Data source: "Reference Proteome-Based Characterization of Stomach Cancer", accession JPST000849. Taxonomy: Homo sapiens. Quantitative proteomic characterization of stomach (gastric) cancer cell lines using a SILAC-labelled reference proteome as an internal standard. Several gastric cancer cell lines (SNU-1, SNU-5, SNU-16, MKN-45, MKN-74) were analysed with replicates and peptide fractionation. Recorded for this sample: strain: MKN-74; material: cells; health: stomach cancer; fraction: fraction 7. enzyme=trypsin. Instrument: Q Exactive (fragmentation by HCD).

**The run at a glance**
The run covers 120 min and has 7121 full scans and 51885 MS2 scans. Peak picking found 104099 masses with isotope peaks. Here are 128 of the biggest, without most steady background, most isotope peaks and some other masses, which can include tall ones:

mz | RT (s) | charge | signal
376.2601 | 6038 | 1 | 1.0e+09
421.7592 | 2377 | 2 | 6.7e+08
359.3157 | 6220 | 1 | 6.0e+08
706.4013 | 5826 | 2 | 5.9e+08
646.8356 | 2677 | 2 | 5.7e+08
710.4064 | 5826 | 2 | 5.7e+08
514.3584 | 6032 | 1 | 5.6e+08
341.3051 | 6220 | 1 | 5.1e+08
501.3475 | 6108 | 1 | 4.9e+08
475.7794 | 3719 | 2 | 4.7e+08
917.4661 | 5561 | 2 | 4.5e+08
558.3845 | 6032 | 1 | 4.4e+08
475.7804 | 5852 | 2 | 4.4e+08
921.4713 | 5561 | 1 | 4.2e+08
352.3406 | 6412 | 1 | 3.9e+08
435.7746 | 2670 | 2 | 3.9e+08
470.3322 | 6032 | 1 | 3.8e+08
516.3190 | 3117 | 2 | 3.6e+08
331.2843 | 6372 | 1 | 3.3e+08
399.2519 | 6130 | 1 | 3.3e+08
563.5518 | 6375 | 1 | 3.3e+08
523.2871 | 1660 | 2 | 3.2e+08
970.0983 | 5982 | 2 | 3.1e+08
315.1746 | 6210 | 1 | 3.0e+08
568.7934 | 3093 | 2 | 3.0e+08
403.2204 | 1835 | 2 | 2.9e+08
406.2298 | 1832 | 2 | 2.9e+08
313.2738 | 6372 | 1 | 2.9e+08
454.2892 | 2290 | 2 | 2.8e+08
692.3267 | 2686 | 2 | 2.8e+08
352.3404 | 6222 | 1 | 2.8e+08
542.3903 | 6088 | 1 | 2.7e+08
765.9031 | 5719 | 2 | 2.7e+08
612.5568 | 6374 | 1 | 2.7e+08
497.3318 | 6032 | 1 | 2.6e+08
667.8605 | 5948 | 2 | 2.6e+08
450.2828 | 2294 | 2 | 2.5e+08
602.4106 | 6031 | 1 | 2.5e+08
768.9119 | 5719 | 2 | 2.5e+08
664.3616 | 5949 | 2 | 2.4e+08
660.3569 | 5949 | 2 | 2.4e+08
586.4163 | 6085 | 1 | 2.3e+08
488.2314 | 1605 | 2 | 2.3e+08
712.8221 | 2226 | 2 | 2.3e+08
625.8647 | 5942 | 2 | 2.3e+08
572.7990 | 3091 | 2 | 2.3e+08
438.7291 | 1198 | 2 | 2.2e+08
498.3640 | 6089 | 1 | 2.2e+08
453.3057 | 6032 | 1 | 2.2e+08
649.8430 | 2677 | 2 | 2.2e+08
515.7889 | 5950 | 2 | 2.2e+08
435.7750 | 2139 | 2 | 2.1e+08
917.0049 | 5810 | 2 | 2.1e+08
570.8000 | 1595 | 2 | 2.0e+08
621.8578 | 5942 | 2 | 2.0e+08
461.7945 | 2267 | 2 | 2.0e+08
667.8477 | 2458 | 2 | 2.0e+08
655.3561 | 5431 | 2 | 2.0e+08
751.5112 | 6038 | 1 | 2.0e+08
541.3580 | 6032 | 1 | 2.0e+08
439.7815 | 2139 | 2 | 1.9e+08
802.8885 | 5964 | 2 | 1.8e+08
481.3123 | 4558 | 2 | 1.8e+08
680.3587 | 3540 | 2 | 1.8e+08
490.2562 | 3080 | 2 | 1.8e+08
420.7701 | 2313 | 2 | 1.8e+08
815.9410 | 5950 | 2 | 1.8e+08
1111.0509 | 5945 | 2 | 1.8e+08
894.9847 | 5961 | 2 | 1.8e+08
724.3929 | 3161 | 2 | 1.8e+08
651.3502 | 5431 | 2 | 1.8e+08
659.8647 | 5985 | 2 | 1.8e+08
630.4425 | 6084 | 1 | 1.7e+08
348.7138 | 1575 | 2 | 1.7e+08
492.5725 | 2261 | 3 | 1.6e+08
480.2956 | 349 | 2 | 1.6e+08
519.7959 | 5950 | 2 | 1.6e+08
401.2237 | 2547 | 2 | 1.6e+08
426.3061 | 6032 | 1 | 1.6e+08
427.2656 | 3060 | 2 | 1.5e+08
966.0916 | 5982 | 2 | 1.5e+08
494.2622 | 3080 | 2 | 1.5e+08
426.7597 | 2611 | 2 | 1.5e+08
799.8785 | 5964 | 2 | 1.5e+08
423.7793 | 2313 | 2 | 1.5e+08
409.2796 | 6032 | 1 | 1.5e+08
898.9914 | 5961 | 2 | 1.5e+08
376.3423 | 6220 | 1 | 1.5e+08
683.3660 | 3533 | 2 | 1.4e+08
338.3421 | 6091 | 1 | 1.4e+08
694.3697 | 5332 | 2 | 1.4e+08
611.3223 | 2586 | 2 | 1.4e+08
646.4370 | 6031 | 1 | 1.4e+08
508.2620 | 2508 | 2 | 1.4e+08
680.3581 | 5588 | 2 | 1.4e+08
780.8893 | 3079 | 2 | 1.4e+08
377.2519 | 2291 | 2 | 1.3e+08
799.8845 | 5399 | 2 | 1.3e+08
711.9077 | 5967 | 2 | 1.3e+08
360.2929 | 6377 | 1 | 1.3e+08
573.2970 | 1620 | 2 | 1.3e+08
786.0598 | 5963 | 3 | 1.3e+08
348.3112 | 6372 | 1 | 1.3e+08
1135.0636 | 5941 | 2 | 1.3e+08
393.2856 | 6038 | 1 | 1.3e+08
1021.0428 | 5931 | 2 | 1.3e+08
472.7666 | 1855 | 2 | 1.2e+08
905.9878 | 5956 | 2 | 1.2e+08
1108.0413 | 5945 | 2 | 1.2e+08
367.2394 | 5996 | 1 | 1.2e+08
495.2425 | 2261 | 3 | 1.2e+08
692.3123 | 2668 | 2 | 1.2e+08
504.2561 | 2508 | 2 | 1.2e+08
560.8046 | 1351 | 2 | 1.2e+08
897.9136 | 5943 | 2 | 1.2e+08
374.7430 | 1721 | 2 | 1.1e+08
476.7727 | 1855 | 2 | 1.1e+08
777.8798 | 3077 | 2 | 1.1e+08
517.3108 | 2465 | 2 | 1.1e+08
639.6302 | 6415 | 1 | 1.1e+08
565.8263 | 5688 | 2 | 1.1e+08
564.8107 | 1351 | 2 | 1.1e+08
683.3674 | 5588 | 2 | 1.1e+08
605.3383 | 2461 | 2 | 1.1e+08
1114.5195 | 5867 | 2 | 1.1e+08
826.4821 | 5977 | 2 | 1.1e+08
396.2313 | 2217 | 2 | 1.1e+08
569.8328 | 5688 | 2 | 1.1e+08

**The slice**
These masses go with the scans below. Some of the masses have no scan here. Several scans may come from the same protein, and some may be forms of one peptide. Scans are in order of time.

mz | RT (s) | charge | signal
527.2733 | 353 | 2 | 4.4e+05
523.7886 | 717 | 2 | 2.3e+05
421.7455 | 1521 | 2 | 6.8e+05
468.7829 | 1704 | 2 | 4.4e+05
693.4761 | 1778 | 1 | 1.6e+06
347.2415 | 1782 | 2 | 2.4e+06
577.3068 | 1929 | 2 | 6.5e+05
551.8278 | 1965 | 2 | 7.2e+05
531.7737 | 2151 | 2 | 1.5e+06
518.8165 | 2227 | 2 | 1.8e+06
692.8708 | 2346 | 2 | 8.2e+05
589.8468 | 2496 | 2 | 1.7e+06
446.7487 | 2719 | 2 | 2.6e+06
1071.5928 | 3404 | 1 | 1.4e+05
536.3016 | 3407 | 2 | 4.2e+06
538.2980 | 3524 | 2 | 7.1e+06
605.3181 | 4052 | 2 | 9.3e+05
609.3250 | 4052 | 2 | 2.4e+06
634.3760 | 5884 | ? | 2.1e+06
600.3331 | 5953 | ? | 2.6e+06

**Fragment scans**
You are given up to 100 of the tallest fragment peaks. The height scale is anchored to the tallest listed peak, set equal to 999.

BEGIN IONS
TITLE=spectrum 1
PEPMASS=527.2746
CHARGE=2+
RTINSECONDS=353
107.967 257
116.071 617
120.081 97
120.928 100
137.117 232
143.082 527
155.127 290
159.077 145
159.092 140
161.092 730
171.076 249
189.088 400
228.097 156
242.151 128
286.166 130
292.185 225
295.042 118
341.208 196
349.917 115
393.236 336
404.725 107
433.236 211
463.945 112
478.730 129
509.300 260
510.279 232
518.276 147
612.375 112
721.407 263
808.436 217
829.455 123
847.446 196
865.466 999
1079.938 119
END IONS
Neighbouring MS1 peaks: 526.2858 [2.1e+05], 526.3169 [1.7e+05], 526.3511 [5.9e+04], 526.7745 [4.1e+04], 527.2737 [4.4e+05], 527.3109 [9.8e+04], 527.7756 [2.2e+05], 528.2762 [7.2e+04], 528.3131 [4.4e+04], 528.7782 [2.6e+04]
Ranking:
#1 STGSSQLTHK[Label:13C(6)15N(2)] - 0.99
Protein: Tyrosine-protein kinase BAZ1B (BAZ1B, Q9UIG0)
Identified fragments: 155.127 y1, 292.185 y2, 393.236 y3, 721.407 y6, 808.436 y7, 404.725 y7 2+, 865.466 y8, 433.236 y8 2+, 189.088 b2, 137.117 y1-H2O, 847.446 y8-H2O, 171.076 b2-H2O, 228.097 b3-H2O, 161.092 a2, 518.276 p-H2O 2+, 159.077 internal-TG, 242.151 internal-QL

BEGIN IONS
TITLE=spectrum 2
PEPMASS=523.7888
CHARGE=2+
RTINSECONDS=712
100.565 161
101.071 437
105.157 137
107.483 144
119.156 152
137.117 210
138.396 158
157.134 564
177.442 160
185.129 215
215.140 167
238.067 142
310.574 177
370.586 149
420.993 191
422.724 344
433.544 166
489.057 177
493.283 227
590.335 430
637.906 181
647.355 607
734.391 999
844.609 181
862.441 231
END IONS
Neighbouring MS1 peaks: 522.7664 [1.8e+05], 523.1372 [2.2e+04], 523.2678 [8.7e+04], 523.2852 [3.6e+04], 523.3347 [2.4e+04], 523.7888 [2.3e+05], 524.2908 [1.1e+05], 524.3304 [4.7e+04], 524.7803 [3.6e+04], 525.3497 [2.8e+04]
Ranking:
#1 ALQSGPPQSR[Label:13C(6)] - 0.99
Protein: Insulin-like growth factor 2 mRNA-binding protein 3 (IGF2BP3, O00425)
Identified fragments: 493.283 y4, 590.335 y5, 647.355 y6, 734.391 y7, 862.441 y8, 185.129 b2, 422.724 y8-H2O 2+, 157.134 a2, 101.071 immonium Q

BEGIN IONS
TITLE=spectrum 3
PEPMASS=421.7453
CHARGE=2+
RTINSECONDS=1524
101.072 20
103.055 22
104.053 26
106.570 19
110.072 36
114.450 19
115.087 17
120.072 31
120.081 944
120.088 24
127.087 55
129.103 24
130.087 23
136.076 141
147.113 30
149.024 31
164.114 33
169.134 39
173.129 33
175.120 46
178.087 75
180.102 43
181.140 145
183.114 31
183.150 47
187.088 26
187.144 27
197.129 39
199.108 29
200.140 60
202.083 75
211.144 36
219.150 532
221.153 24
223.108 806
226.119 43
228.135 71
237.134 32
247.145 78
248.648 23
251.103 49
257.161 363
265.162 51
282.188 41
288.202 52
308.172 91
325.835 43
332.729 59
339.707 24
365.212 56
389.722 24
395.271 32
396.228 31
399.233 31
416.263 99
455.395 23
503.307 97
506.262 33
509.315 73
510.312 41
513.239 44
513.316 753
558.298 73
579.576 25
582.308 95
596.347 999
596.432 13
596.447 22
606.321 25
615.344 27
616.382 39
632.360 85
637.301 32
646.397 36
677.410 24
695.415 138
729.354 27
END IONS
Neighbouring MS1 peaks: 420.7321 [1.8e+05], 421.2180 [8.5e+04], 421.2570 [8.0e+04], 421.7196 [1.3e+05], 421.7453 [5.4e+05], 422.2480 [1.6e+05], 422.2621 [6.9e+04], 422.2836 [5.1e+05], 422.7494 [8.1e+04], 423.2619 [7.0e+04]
Ranking:
#1 FVSNITR[Label:13C(6)] - 0.99
Protein: DNA (cytosine-5)-methyltransferase 1 (DNMT1, P26358)
Identified fragments: 181.140 y1, 282.188 y2, 395.271 y3, 509.315 y4, 596.347 y5, 695.415 y6, 247.145 b2, 164.114 y1-NH3, 265.162 y2-NH3, 677.410 y6-H2O, 219.150 a2, 200.140 internal-NI-CO, 202.083 internal-SN, 228.135 internal-NI, 120.081 immonium F

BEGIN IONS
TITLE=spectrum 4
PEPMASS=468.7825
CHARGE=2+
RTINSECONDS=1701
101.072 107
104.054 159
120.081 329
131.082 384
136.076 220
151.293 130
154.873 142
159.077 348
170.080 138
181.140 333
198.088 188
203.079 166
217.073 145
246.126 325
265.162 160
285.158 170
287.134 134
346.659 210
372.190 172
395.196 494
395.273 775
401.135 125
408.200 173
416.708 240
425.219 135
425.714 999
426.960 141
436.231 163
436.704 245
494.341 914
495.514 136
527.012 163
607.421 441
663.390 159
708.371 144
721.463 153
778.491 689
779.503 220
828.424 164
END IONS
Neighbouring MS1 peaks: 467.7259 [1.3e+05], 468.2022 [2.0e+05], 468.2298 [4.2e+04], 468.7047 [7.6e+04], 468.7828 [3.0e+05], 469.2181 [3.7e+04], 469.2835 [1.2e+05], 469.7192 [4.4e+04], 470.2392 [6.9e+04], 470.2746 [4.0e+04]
Ranking:
#1 ASGNLVITR[Label:13C(6)] - 0.99
Protein: Structural maintenance of chromosomes protein 5 (SMC5, Q8IY18)
Identified fragments: 181.140 y1, 395.273 y3, 494.341 y4, 607.421 y5, 721.463 y6, 778.491 y7, 159.077 b2, 265.162 y2-NH3, 198.088 b3-H2O, 425.219 b5-H2O, 131.082 a2, 285.158 internal-GNL, 372.190 internal-SGNL

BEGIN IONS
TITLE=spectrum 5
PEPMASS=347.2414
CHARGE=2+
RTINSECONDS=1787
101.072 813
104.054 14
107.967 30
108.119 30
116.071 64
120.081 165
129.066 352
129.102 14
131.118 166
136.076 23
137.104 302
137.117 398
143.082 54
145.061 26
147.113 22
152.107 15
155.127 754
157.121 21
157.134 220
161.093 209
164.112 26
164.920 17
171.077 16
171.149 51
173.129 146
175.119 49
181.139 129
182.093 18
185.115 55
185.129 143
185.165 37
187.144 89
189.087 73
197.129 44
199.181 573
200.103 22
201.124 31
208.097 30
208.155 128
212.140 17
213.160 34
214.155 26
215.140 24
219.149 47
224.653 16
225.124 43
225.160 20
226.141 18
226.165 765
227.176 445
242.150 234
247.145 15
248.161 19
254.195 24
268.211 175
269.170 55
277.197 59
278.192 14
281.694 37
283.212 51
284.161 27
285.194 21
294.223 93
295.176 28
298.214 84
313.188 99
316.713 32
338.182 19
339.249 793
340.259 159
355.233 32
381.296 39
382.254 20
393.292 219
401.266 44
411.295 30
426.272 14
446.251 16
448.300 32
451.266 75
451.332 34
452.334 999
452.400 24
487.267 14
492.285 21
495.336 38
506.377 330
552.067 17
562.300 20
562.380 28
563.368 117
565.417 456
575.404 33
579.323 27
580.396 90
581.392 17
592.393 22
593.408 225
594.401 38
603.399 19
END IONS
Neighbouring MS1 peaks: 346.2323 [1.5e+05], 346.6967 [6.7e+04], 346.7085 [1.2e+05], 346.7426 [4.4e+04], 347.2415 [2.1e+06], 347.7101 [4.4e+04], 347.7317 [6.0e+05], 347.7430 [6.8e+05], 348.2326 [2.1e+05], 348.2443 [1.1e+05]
Ranking:
#1 GAIILAK[Label:13C(6)15N(2)] - 0.98
Protein: Small ribosomal subunit protein uS5 (RPS2, P15880)
Identified fragments: 155.127 y1, 226.165 y2, 339.249 y3, 452.334 y4, 565.417 y5, 283.212 y5 2+, 129.066 b2, 242.150 b3, 355.233 b4, 137.117 y1-H2O, 208.155 y2-H2O, 101.072 a2, 214.155 a3, 157.134 internal-AI-CO, 185.129 internal-AI, 199.181 internal-II-CO, 227.176 internal-II, 298.214 internal-AII, 340.259 internal-IIL, 411.295 internal-AIIL

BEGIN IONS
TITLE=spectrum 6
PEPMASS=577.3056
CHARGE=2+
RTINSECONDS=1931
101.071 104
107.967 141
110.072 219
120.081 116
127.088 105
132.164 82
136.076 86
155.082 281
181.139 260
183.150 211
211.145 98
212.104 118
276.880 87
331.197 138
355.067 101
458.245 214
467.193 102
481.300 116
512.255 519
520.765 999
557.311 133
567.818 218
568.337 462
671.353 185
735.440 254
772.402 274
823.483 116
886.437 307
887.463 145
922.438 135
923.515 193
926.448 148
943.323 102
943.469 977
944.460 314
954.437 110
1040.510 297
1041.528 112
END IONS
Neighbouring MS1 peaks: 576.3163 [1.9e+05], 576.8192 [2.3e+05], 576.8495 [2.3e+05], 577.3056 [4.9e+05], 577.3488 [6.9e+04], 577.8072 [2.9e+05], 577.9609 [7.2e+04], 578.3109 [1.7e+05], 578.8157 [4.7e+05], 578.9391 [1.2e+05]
Ranking:
#1 LPGNTNVNYR[Label:13C(6)] - 0.99
Protein: Nucleosome-remodeling factor subunit BPTF (BPTF, Q12830)
Identified fragments: 181.139 y1, 458.245 y3, 557.311 y4, 671.353 y5, 772.402 y6, 886.437 y7, 943.469 y8, 1040.510 y9, 520.765 y9 2+, 211.145 b2, 926.448 y8-NH3, 512.255 y9-NH3 2+, 183.150 a2, 127.088 internal-PG-CO, 155.082 internal-PG, 136.076 immonium Y

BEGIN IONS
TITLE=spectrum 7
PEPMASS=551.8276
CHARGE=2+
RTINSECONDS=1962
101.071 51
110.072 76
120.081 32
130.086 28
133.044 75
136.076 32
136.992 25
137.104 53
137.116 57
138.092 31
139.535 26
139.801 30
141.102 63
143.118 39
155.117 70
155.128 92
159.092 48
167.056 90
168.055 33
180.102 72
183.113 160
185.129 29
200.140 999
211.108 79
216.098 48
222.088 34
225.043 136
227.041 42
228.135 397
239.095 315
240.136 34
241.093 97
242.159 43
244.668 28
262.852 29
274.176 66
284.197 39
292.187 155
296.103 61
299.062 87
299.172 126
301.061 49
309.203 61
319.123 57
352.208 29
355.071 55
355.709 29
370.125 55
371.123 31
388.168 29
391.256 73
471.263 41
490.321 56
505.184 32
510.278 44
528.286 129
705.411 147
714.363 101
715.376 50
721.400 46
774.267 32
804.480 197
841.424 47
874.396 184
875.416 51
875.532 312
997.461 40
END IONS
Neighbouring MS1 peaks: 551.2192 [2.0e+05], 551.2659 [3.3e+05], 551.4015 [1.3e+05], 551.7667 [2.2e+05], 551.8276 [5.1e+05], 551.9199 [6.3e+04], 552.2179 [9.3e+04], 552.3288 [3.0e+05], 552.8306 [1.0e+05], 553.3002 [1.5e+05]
Ranking:
#1 NLAVSQVVHK[Label:13C(6)15N(2)] - 0.99
Protein: Alpha-1-antichymotrypsin (SERPINA3, P01011)
Identified fragments: 155.128 y1, 292.187 y2, 391.256 y3, 490.321 y4, 705.411 y6, 804.480 y7, 228.135 b2, 299.172 b3, 137.116 y1-H2O, 274.176 y2-H2O, 211.108 b2-NH3, 200.140 a2, 185.129 internal-LA, 216.098 internal-SQ, 284.197 internal-LAV, 101.071 immonium Q, 110.072 immonium H

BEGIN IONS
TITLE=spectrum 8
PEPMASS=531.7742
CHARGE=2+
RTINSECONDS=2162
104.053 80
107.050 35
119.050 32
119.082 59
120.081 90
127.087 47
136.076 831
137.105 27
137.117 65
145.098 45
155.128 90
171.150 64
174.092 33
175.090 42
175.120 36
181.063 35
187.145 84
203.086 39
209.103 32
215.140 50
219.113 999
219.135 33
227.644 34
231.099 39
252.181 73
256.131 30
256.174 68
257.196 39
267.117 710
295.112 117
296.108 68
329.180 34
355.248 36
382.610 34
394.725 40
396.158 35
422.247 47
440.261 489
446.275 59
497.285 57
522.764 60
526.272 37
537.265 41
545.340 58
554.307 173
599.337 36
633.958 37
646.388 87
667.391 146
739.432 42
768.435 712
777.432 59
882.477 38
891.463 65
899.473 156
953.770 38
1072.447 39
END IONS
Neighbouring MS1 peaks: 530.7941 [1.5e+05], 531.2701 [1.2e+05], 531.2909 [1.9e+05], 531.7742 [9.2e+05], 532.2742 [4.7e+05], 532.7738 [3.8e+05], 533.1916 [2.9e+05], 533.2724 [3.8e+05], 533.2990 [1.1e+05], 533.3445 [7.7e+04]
Ranking:
#1 YMTLNPSTK[Label:13C(6)15N(2)] - 0.99
Protein: Tyrosine-protein kinase BAZ1B (BAZ1B, Q9UIG0)
Identified fragments: 155.128 y1, 256.174 y2, 440.261 y4, 554.307 y5, 667.391 y6, 768.435 y7, 899.473 y8, 295.112 b2, 396.158 b3, 137.117 y1-H2O, 422.247 y4-H2O, 537.265 y5-NH3, 267.117 a2, 522.764 p-H2O 2+, 187.145 internal-TL-CO, 215.140 internal-TL, 104.053 immonium M, 136.076 immonium Y

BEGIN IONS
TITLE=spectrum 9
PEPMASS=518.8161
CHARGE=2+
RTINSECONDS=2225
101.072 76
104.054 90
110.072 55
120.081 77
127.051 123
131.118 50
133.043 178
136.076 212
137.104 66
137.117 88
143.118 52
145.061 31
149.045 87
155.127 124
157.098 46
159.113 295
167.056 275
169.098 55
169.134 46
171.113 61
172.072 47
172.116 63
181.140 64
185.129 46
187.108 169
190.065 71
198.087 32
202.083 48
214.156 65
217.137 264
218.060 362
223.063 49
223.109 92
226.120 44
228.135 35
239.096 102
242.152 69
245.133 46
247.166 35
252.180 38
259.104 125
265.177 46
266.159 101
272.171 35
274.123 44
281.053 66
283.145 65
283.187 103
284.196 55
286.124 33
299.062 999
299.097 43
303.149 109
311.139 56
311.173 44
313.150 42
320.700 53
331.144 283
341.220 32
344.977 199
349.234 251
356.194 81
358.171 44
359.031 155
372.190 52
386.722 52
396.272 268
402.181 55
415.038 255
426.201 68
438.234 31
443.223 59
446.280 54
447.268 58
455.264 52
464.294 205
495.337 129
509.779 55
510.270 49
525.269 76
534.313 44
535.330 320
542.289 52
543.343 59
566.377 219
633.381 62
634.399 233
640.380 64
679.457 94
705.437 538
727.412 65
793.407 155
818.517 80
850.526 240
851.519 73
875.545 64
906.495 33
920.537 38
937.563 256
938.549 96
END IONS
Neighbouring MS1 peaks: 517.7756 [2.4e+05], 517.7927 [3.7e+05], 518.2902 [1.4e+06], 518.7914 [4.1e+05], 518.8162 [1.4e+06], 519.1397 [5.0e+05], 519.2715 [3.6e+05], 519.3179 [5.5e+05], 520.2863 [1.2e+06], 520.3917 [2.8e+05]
Ranking:
#1 VSGNLAVIQK[Label:13C(6)15N(2)] - 0.99
Protein: Rho GTPase-activating protein 12 (ARHGAP12, Q8IWW6)
Identified fragments: 155.127 y1, 283.187 y2, 396.272 y3, 495.337 y4, 566.377 y5, 679.457 y6, 850.526 y8, 937.563 y9, 187.108 b2, 358.171 b4, 542.289 b6, 137.117 y1-H2O, 265.177 y2-H2O, 266.159 y2-NH3, 920.537 y9-NH3, 169.098 b2-H2O, 226.120 b3-H2O, 525.269 b6-NH3, 159.113 a2, 259.104 internal-SGN, 284.196 internal-LAV, 341.220 internal-VIQ, 356.194 internal-GNLA, 372.190 internal-SGNL, 101.072 immonium Q

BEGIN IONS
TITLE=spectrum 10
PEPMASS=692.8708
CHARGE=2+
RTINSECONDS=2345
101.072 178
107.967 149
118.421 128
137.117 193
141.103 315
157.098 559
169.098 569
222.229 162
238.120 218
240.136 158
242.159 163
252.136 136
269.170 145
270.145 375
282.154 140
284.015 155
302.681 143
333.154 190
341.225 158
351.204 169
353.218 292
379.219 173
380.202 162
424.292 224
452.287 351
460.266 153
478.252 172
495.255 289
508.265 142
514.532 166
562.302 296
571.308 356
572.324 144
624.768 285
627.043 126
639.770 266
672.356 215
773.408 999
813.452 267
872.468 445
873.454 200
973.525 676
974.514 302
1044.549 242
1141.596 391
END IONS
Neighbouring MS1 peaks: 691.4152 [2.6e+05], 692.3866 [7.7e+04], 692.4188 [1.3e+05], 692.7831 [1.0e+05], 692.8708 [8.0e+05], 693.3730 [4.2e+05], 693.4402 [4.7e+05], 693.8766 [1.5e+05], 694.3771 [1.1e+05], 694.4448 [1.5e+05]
Ranking:
#1 VGSPATVTFQQNK[Label:13C(6)15N(2)] - 0.99
Protein: Nucleosome-remodeling factor subunit BPTF (BPTF, Q12830)
Identified fragments: 269.170 y2, 672.356 y5, 773.408 y6, 872.468 y7, 973.525 y8, 1044.549 y9, 1141.596 y10, 571.308 y10 2+, 157.098 b2, 137.117 y1-H2O, 379.219 y3-H2O, 380.202 y3-NH3, 508.265 y4-NH3, 478.252 y8-H2O 2+, 562.302 y10-H2O 2+, 495.255 b6-H2O, 141.103 internal-PA-CO, 169.098 internal-PA, 252.136 internal-PAT-H2O, 270.145 internal-PAT, 101.072 immonium Q

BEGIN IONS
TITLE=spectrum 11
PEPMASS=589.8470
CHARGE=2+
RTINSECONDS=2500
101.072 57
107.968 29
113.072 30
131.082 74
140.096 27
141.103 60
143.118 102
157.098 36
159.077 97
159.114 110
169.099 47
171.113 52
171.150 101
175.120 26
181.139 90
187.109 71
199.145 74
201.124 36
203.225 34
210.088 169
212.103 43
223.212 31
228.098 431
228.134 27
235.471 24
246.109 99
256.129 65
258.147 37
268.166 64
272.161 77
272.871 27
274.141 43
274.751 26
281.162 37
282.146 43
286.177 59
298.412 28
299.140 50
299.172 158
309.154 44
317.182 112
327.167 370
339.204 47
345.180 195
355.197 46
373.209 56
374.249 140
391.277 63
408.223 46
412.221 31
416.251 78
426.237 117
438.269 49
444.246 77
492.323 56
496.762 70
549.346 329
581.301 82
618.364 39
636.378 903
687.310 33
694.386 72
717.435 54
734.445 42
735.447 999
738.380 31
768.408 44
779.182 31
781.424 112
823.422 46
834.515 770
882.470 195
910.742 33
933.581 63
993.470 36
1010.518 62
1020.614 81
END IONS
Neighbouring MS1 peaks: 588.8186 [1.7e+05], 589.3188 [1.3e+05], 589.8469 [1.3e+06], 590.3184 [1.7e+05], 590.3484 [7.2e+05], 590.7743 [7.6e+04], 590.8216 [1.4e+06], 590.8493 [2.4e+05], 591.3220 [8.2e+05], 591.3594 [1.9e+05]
Ranking:
#1 ASSVVVSGTPIR[Label:13C(6)] - 0.99
Protein: Fumarylacetoacetase (FAH, P16930)
Identified fragments: 181.139 y1, 391.277 y3, 492.323 y4, 549.346 y5, 636.378 y6, 735.447 y7, 834.515 y8, 933.581 y9, 1020.614 y10, 159.077 b2, 246.109 b3, 345.180 b4, 444.246 b5, 374.249 y3-NH3, 618.364 y6-H2O, 717.435 y7-H2O, 228.098 b3-H2O, 327.167 b4-H2O, 426.237 b5-H2O, 131.082 a2, 317.182 a4, 416.251 a5, 159.114 internal-SV-CO, 169.099 internal-SV-H2O, 171.150 internal-VV-CO, 187.109 internal-SV, 199.145 internal-VV, 256.129 internal-GTP, 268.166 internal-SVV-H2O, 274.141 internal-SSV, 286.177 internal-SVV, 373.209 internal-SSVV

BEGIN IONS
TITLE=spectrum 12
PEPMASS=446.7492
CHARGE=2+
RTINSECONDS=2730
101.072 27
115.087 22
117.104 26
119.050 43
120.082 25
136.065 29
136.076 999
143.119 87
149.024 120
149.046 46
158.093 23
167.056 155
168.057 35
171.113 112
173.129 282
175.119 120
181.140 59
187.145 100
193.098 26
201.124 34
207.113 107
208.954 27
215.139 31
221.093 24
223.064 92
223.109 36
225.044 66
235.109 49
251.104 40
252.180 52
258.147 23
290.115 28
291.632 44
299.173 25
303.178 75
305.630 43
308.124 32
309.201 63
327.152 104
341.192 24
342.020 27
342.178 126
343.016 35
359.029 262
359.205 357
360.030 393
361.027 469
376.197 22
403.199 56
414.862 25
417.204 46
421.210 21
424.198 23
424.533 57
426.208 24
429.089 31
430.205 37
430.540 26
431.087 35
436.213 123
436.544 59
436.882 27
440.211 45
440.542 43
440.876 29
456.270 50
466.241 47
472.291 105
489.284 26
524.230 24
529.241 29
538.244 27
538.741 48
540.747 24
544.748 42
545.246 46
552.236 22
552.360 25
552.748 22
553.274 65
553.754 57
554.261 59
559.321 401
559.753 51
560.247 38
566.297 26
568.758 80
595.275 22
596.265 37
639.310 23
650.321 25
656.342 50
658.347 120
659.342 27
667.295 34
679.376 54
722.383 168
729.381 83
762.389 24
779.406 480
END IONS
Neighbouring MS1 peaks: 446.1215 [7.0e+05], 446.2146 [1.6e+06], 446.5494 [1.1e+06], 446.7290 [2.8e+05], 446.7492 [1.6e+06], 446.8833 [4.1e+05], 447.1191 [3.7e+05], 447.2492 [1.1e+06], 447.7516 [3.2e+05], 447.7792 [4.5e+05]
Ranking:
#1 LGYSIPSR - 0.99
Protein: Claudin-9 (CLDN9, O95484)
Identified fragments: 175.119 y1, 359.205 y3, 472.291 y4, 559.321 y5, 722.383 y6, 779.406 y7, 171.113 b2, 421.210 b4, 158.093 y1-NH3, 341.192 y3-H2O, 342.178 y3-NH3, 403.199 b4-H2O, 143.119 a2, 290.115 internal-GYS-H2O, 308.124 internal-GYS, 136.076 immonium Y

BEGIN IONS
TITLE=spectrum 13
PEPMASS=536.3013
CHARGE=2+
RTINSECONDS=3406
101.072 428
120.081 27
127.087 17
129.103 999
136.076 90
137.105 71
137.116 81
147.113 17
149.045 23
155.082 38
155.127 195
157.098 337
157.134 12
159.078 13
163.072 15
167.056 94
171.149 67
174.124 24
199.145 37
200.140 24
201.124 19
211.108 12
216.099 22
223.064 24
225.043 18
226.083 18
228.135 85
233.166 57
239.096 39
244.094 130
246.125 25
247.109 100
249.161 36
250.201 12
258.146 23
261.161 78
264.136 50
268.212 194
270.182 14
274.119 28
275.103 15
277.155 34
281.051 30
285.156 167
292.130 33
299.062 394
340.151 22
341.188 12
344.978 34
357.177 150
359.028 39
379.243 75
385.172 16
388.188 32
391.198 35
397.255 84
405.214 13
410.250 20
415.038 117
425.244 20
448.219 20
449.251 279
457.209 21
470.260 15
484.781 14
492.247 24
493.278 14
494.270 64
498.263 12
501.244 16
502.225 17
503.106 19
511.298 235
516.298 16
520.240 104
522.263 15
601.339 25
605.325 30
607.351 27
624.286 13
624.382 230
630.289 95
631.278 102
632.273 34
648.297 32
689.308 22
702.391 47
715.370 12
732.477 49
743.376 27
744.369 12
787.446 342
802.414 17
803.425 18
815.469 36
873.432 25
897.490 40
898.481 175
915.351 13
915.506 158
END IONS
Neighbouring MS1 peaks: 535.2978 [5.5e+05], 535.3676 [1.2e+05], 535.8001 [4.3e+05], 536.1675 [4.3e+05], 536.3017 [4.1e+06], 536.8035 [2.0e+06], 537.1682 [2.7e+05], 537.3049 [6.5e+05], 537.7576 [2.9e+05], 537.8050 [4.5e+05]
Ranking:
#1 GVQYLNEIK[Label:13C(6)15N(2)] - 0.99
Protein: Elongation factor 2 (EEF2, P13639)
Identified fragments: 155.127 y1, 268.212 y2, 397.255 y3, 511.298 y4, 624.382 y5, 787.446 y6, 915.506 y7, 157.098 b2, 285.156 b3, 448.219 b4, 137.116 y1-H2O, 250.201 y2-H2O, 379.243 y3-H2O, 494.270 y4-NH3, 607.351 y5-NH3, 897.490 y7-H2O, 898.481 y7-NH3, 449.251 y7-H2O 2+, 129.103 a2, 200.140 internal-VQ-CO, 216.099 internal-NE-CO, 226.083 internal-NE-H2O, 228.135 internal-VQ, 244.094 internal-NE, 249.161 internal-YL-CO, 264.136 internal-QY-CO, 277.155 internal-YL, 292.130 internal-QY, 357.177 internal-LNE, 391.198 internal-VQY, 405.214 internal-QYL, 470.260 internal-LNEI, 520.240 internal-YLNE, 101.072 immonium Q, 136.076 immonium Y

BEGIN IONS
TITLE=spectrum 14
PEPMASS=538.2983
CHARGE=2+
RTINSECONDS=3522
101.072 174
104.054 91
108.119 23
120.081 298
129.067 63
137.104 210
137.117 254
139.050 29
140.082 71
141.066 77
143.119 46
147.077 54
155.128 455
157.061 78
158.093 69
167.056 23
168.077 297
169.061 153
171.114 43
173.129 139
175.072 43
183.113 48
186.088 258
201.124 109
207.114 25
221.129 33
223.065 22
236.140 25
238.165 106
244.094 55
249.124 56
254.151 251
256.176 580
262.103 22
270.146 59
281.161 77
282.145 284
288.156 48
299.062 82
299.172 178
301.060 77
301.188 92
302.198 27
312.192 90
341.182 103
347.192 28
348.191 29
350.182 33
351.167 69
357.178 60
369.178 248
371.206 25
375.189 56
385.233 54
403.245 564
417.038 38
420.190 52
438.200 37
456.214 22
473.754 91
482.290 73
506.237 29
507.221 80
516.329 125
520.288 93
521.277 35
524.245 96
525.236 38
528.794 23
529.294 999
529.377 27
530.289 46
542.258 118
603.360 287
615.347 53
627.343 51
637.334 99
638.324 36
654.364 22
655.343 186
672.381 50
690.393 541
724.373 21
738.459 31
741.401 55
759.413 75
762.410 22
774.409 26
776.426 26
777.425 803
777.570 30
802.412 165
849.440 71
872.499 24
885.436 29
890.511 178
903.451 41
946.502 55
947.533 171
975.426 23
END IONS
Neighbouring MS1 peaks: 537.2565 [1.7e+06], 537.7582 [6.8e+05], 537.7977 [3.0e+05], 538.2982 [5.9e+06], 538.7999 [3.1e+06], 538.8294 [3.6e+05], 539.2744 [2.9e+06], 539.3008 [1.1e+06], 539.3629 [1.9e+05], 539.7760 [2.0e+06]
Ranking:
#1 QGLSSSIFTK[Label:13C(6)15N(2)] - 0.99
Protein: Alpha-aminoadipic semialdehyde dehydrogenase (ALDH7A1, P49419)
Identified fragments: 155.128 y1, 256.176 y2, 403.245 y3, 516.329 y4, 603.360 y5, 690.393 y6, 777.425 y7, 890.511 y8, 947.533 y9, 186.088 b2, 299.172 b3, 137.117 y1-H2O, 238.165 y2-H2O, 385.233 y3-H2O, 672.381 y6-H2O, 759.413 y7-H2O, 872.499 y8-H2O, 168.077 b2-H2O, 169.061 b2-NH3, 281.161 b3-H2O, 282.145 b3-NH3, 369.178 b4-NH3, 456.214 b5-NH3, 542.258 b6-H2O, 655.343 b7-H2O, 802.412 b8-H2O, 101.072 a1, 158.093 a2, 529.294 p-H2O 2+, 143.119 internal-GL-CO, 147.077 internal-SS-CO, 157.061 internal-SS-H2O, 171.114 internal-GL, 173.129 internal-LS-CO, 175.072 internal-SS, 183.113 internal-LS-H2O, 201.124 internal-LS, 221.129 internal-FT-CO, 244.094 internal-SSS-H2O, 249.124 internal-FT, 262.103 internal-SSS, 270.146 internal-LSS-H2O, 288.156 internal-LSS, 348.191 internal-SIF, 375.189 internal-LSSS, 120.081 immonium F

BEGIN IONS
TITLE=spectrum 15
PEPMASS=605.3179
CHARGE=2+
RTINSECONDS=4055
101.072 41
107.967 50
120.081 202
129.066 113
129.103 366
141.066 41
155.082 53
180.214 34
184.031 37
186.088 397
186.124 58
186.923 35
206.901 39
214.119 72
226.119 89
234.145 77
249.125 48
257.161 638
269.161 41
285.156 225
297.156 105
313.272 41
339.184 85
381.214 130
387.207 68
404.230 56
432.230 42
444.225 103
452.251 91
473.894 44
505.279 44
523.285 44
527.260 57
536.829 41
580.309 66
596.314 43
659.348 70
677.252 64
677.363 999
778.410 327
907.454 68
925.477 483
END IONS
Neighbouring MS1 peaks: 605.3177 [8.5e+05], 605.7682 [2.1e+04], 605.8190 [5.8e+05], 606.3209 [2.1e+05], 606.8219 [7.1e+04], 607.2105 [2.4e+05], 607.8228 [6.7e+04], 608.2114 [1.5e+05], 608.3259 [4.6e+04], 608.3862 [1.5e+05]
Ranking:
#1 AGGVFTPGAAFSK - 0.99
Protein: Saccharopine dehydrogenase-like oxidoreductase (SCCPDH, Q8NBX0)
Identified fragments: 234.145 y2, 381.214 y3, 452.251 y4, 523.285 y5, 580.309 y6, 677.363 y7, 339.184 y7 2+, 778.410 y8, 925.477 y9, 129.066 b2, 186.088 b3, 285.156 b4, 129.103 y1-H2O, 505.279 y5-H2O, 659.348 y7-H2O, 101.072 a2, 257.161 a4, 596.314 p-H2O 2+, 155.082 internal-PG, 214.119 internal-GGV, 226.119 internal-PGA, 249.125 internal-FT, 297.156 internal-PGAA, 444.225 internal-PGAAF, 120.081 immonium F

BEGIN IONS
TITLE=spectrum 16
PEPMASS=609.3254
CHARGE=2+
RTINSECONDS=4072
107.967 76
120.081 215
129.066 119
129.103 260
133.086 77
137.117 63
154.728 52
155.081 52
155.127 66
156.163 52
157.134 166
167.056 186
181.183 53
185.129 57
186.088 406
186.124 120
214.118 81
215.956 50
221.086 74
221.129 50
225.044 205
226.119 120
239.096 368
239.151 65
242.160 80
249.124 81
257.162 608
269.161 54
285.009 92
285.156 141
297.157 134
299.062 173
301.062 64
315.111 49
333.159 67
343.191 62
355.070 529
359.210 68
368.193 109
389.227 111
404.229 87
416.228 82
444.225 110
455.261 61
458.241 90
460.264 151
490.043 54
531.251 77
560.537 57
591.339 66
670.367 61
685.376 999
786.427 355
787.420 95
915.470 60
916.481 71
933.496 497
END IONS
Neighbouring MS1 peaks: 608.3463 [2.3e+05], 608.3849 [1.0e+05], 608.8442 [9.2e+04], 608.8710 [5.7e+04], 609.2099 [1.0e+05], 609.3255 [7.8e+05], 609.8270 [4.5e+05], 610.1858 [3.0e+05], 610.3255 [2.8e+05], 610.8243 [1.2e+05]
Compared with scan 15, the neutral mass is about 8.01 Da heavier. Recurring here: scan 15's b2, b3 and b4. Shifted by that mass, divided by the ion's charge: that scan's y2 to 242.160, y3 to 389.227, y4 to 460.264, y7 to 685.376, y7 2+ to 343.191.
Ranking:
#1 AGGVFTPGAAFSK[Label:13C(6)15N(2)] - 0.99
Protein: Saccharopine dehydrogenase-like oxidoreductase (SCCPDH, Q8NBX0)
Identified fragments: 155.127 y1, 242.160 y2, 389.227 y3, 460.264 y4, 685.376 y7, 343.191 y7 2+, 786.427 y8, 933.496 y9, 129.066 b2, 186.088 b3, 285.156 b4, 137.117 y1-H2O, 915.470 y9-H2O, 458.241 y9-H2O 2+, 257.162 a4, 155.081 internal-PG, 214.118 internal-GGV, 221.129 internal-FT-CO, 226.119 internal-PGA, 249.124 internal-FT, 297.157 internal-PGAA, 444.225 internal-PGAAF, 120.081 immonium F

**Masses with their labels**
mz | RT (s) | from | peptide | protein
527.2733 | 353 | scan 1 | STGSSQLTHK[Label:13C(6)15N(2)] | BAZ1B
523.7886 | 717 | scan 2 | ALQSGPPQSR[Label:13C(6)] | IGF2BP3
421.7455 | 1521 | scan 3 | FVSNITR[Label:13C(6)] | DNMT1
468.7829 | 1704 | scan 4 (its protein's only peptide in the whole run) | ASGNLVITR[Label:13C(6)] | SMC5 (rests on one peptide)
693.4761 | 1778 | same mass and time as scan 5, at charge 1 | GAIILAK[Label:13C(6)15N(2)] | RPS2
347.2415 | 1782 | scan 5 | GAIILAK[Label:13C(6)15N(2)] | RPS2
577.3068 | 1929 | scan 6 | LPGNTNVNYR[Label:13C(6)] | BPTF
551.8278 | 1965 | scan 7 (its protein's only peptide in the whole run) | NLAVSQVVHK[Label:13C(6)15N(2)] | SERPINA3 (rests on one peptide)
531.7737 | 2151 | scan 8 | YMTLNPSTK[Label:13C(6)15N(2)] | BAZ1B
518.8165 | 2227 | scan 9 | VSGNLAVIQK[Label:13C(6)15N(2)] | ARHGAP12
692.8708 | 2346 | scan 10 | VGSPATVTFQQNK[Label:13C(6)15N(2)] | BPTF
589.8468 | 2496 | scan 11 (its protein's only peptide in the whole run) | ASSVVVSGTPIR[Label:13C(6)] | FAH (rests on one peptide)
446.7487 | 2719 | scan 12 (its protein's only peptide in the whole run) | LGYSIPSR | CLDN9 (rests on one peptide)
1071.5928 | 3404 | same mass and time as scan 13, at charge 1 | GVQYLNEIK[Label:13C(6)15N(2)] | EEF2
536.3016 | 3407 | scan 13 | GVQYLNEIK[Label:13C(6)15N(2)] | EEF2
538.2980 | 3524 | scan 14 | QGLSSSIFTK[Label:13C(6)15N(2)] | ALDH7A1
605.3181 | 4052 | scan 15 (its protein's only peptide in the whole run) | AGGVFTPGAAFSK | SCCPDH (rests on one peptide)
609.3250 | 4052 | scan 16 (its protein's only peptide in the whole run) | AGGVFTPGAAFSK[Label:13C(6)15N(2)] | SCCPDH (rests on one peptide)
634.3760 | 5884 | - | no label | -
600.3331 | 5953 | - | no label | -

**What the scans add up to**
- Scans 1 and 8: 2 peptides of Tyrosine-protein kinase BAZ1B (BAZ1B, Q9UIG0). These scans cover residues 54-63 and 298-306 of its 1483 residues.
- Scans 6 and 10: 2 peptides of Nucleosome-remodeling factor subunit BPTF (BPTF, Q12830). These scans cover residues 1049-1058 and 2096-2108 of its 3046 residues.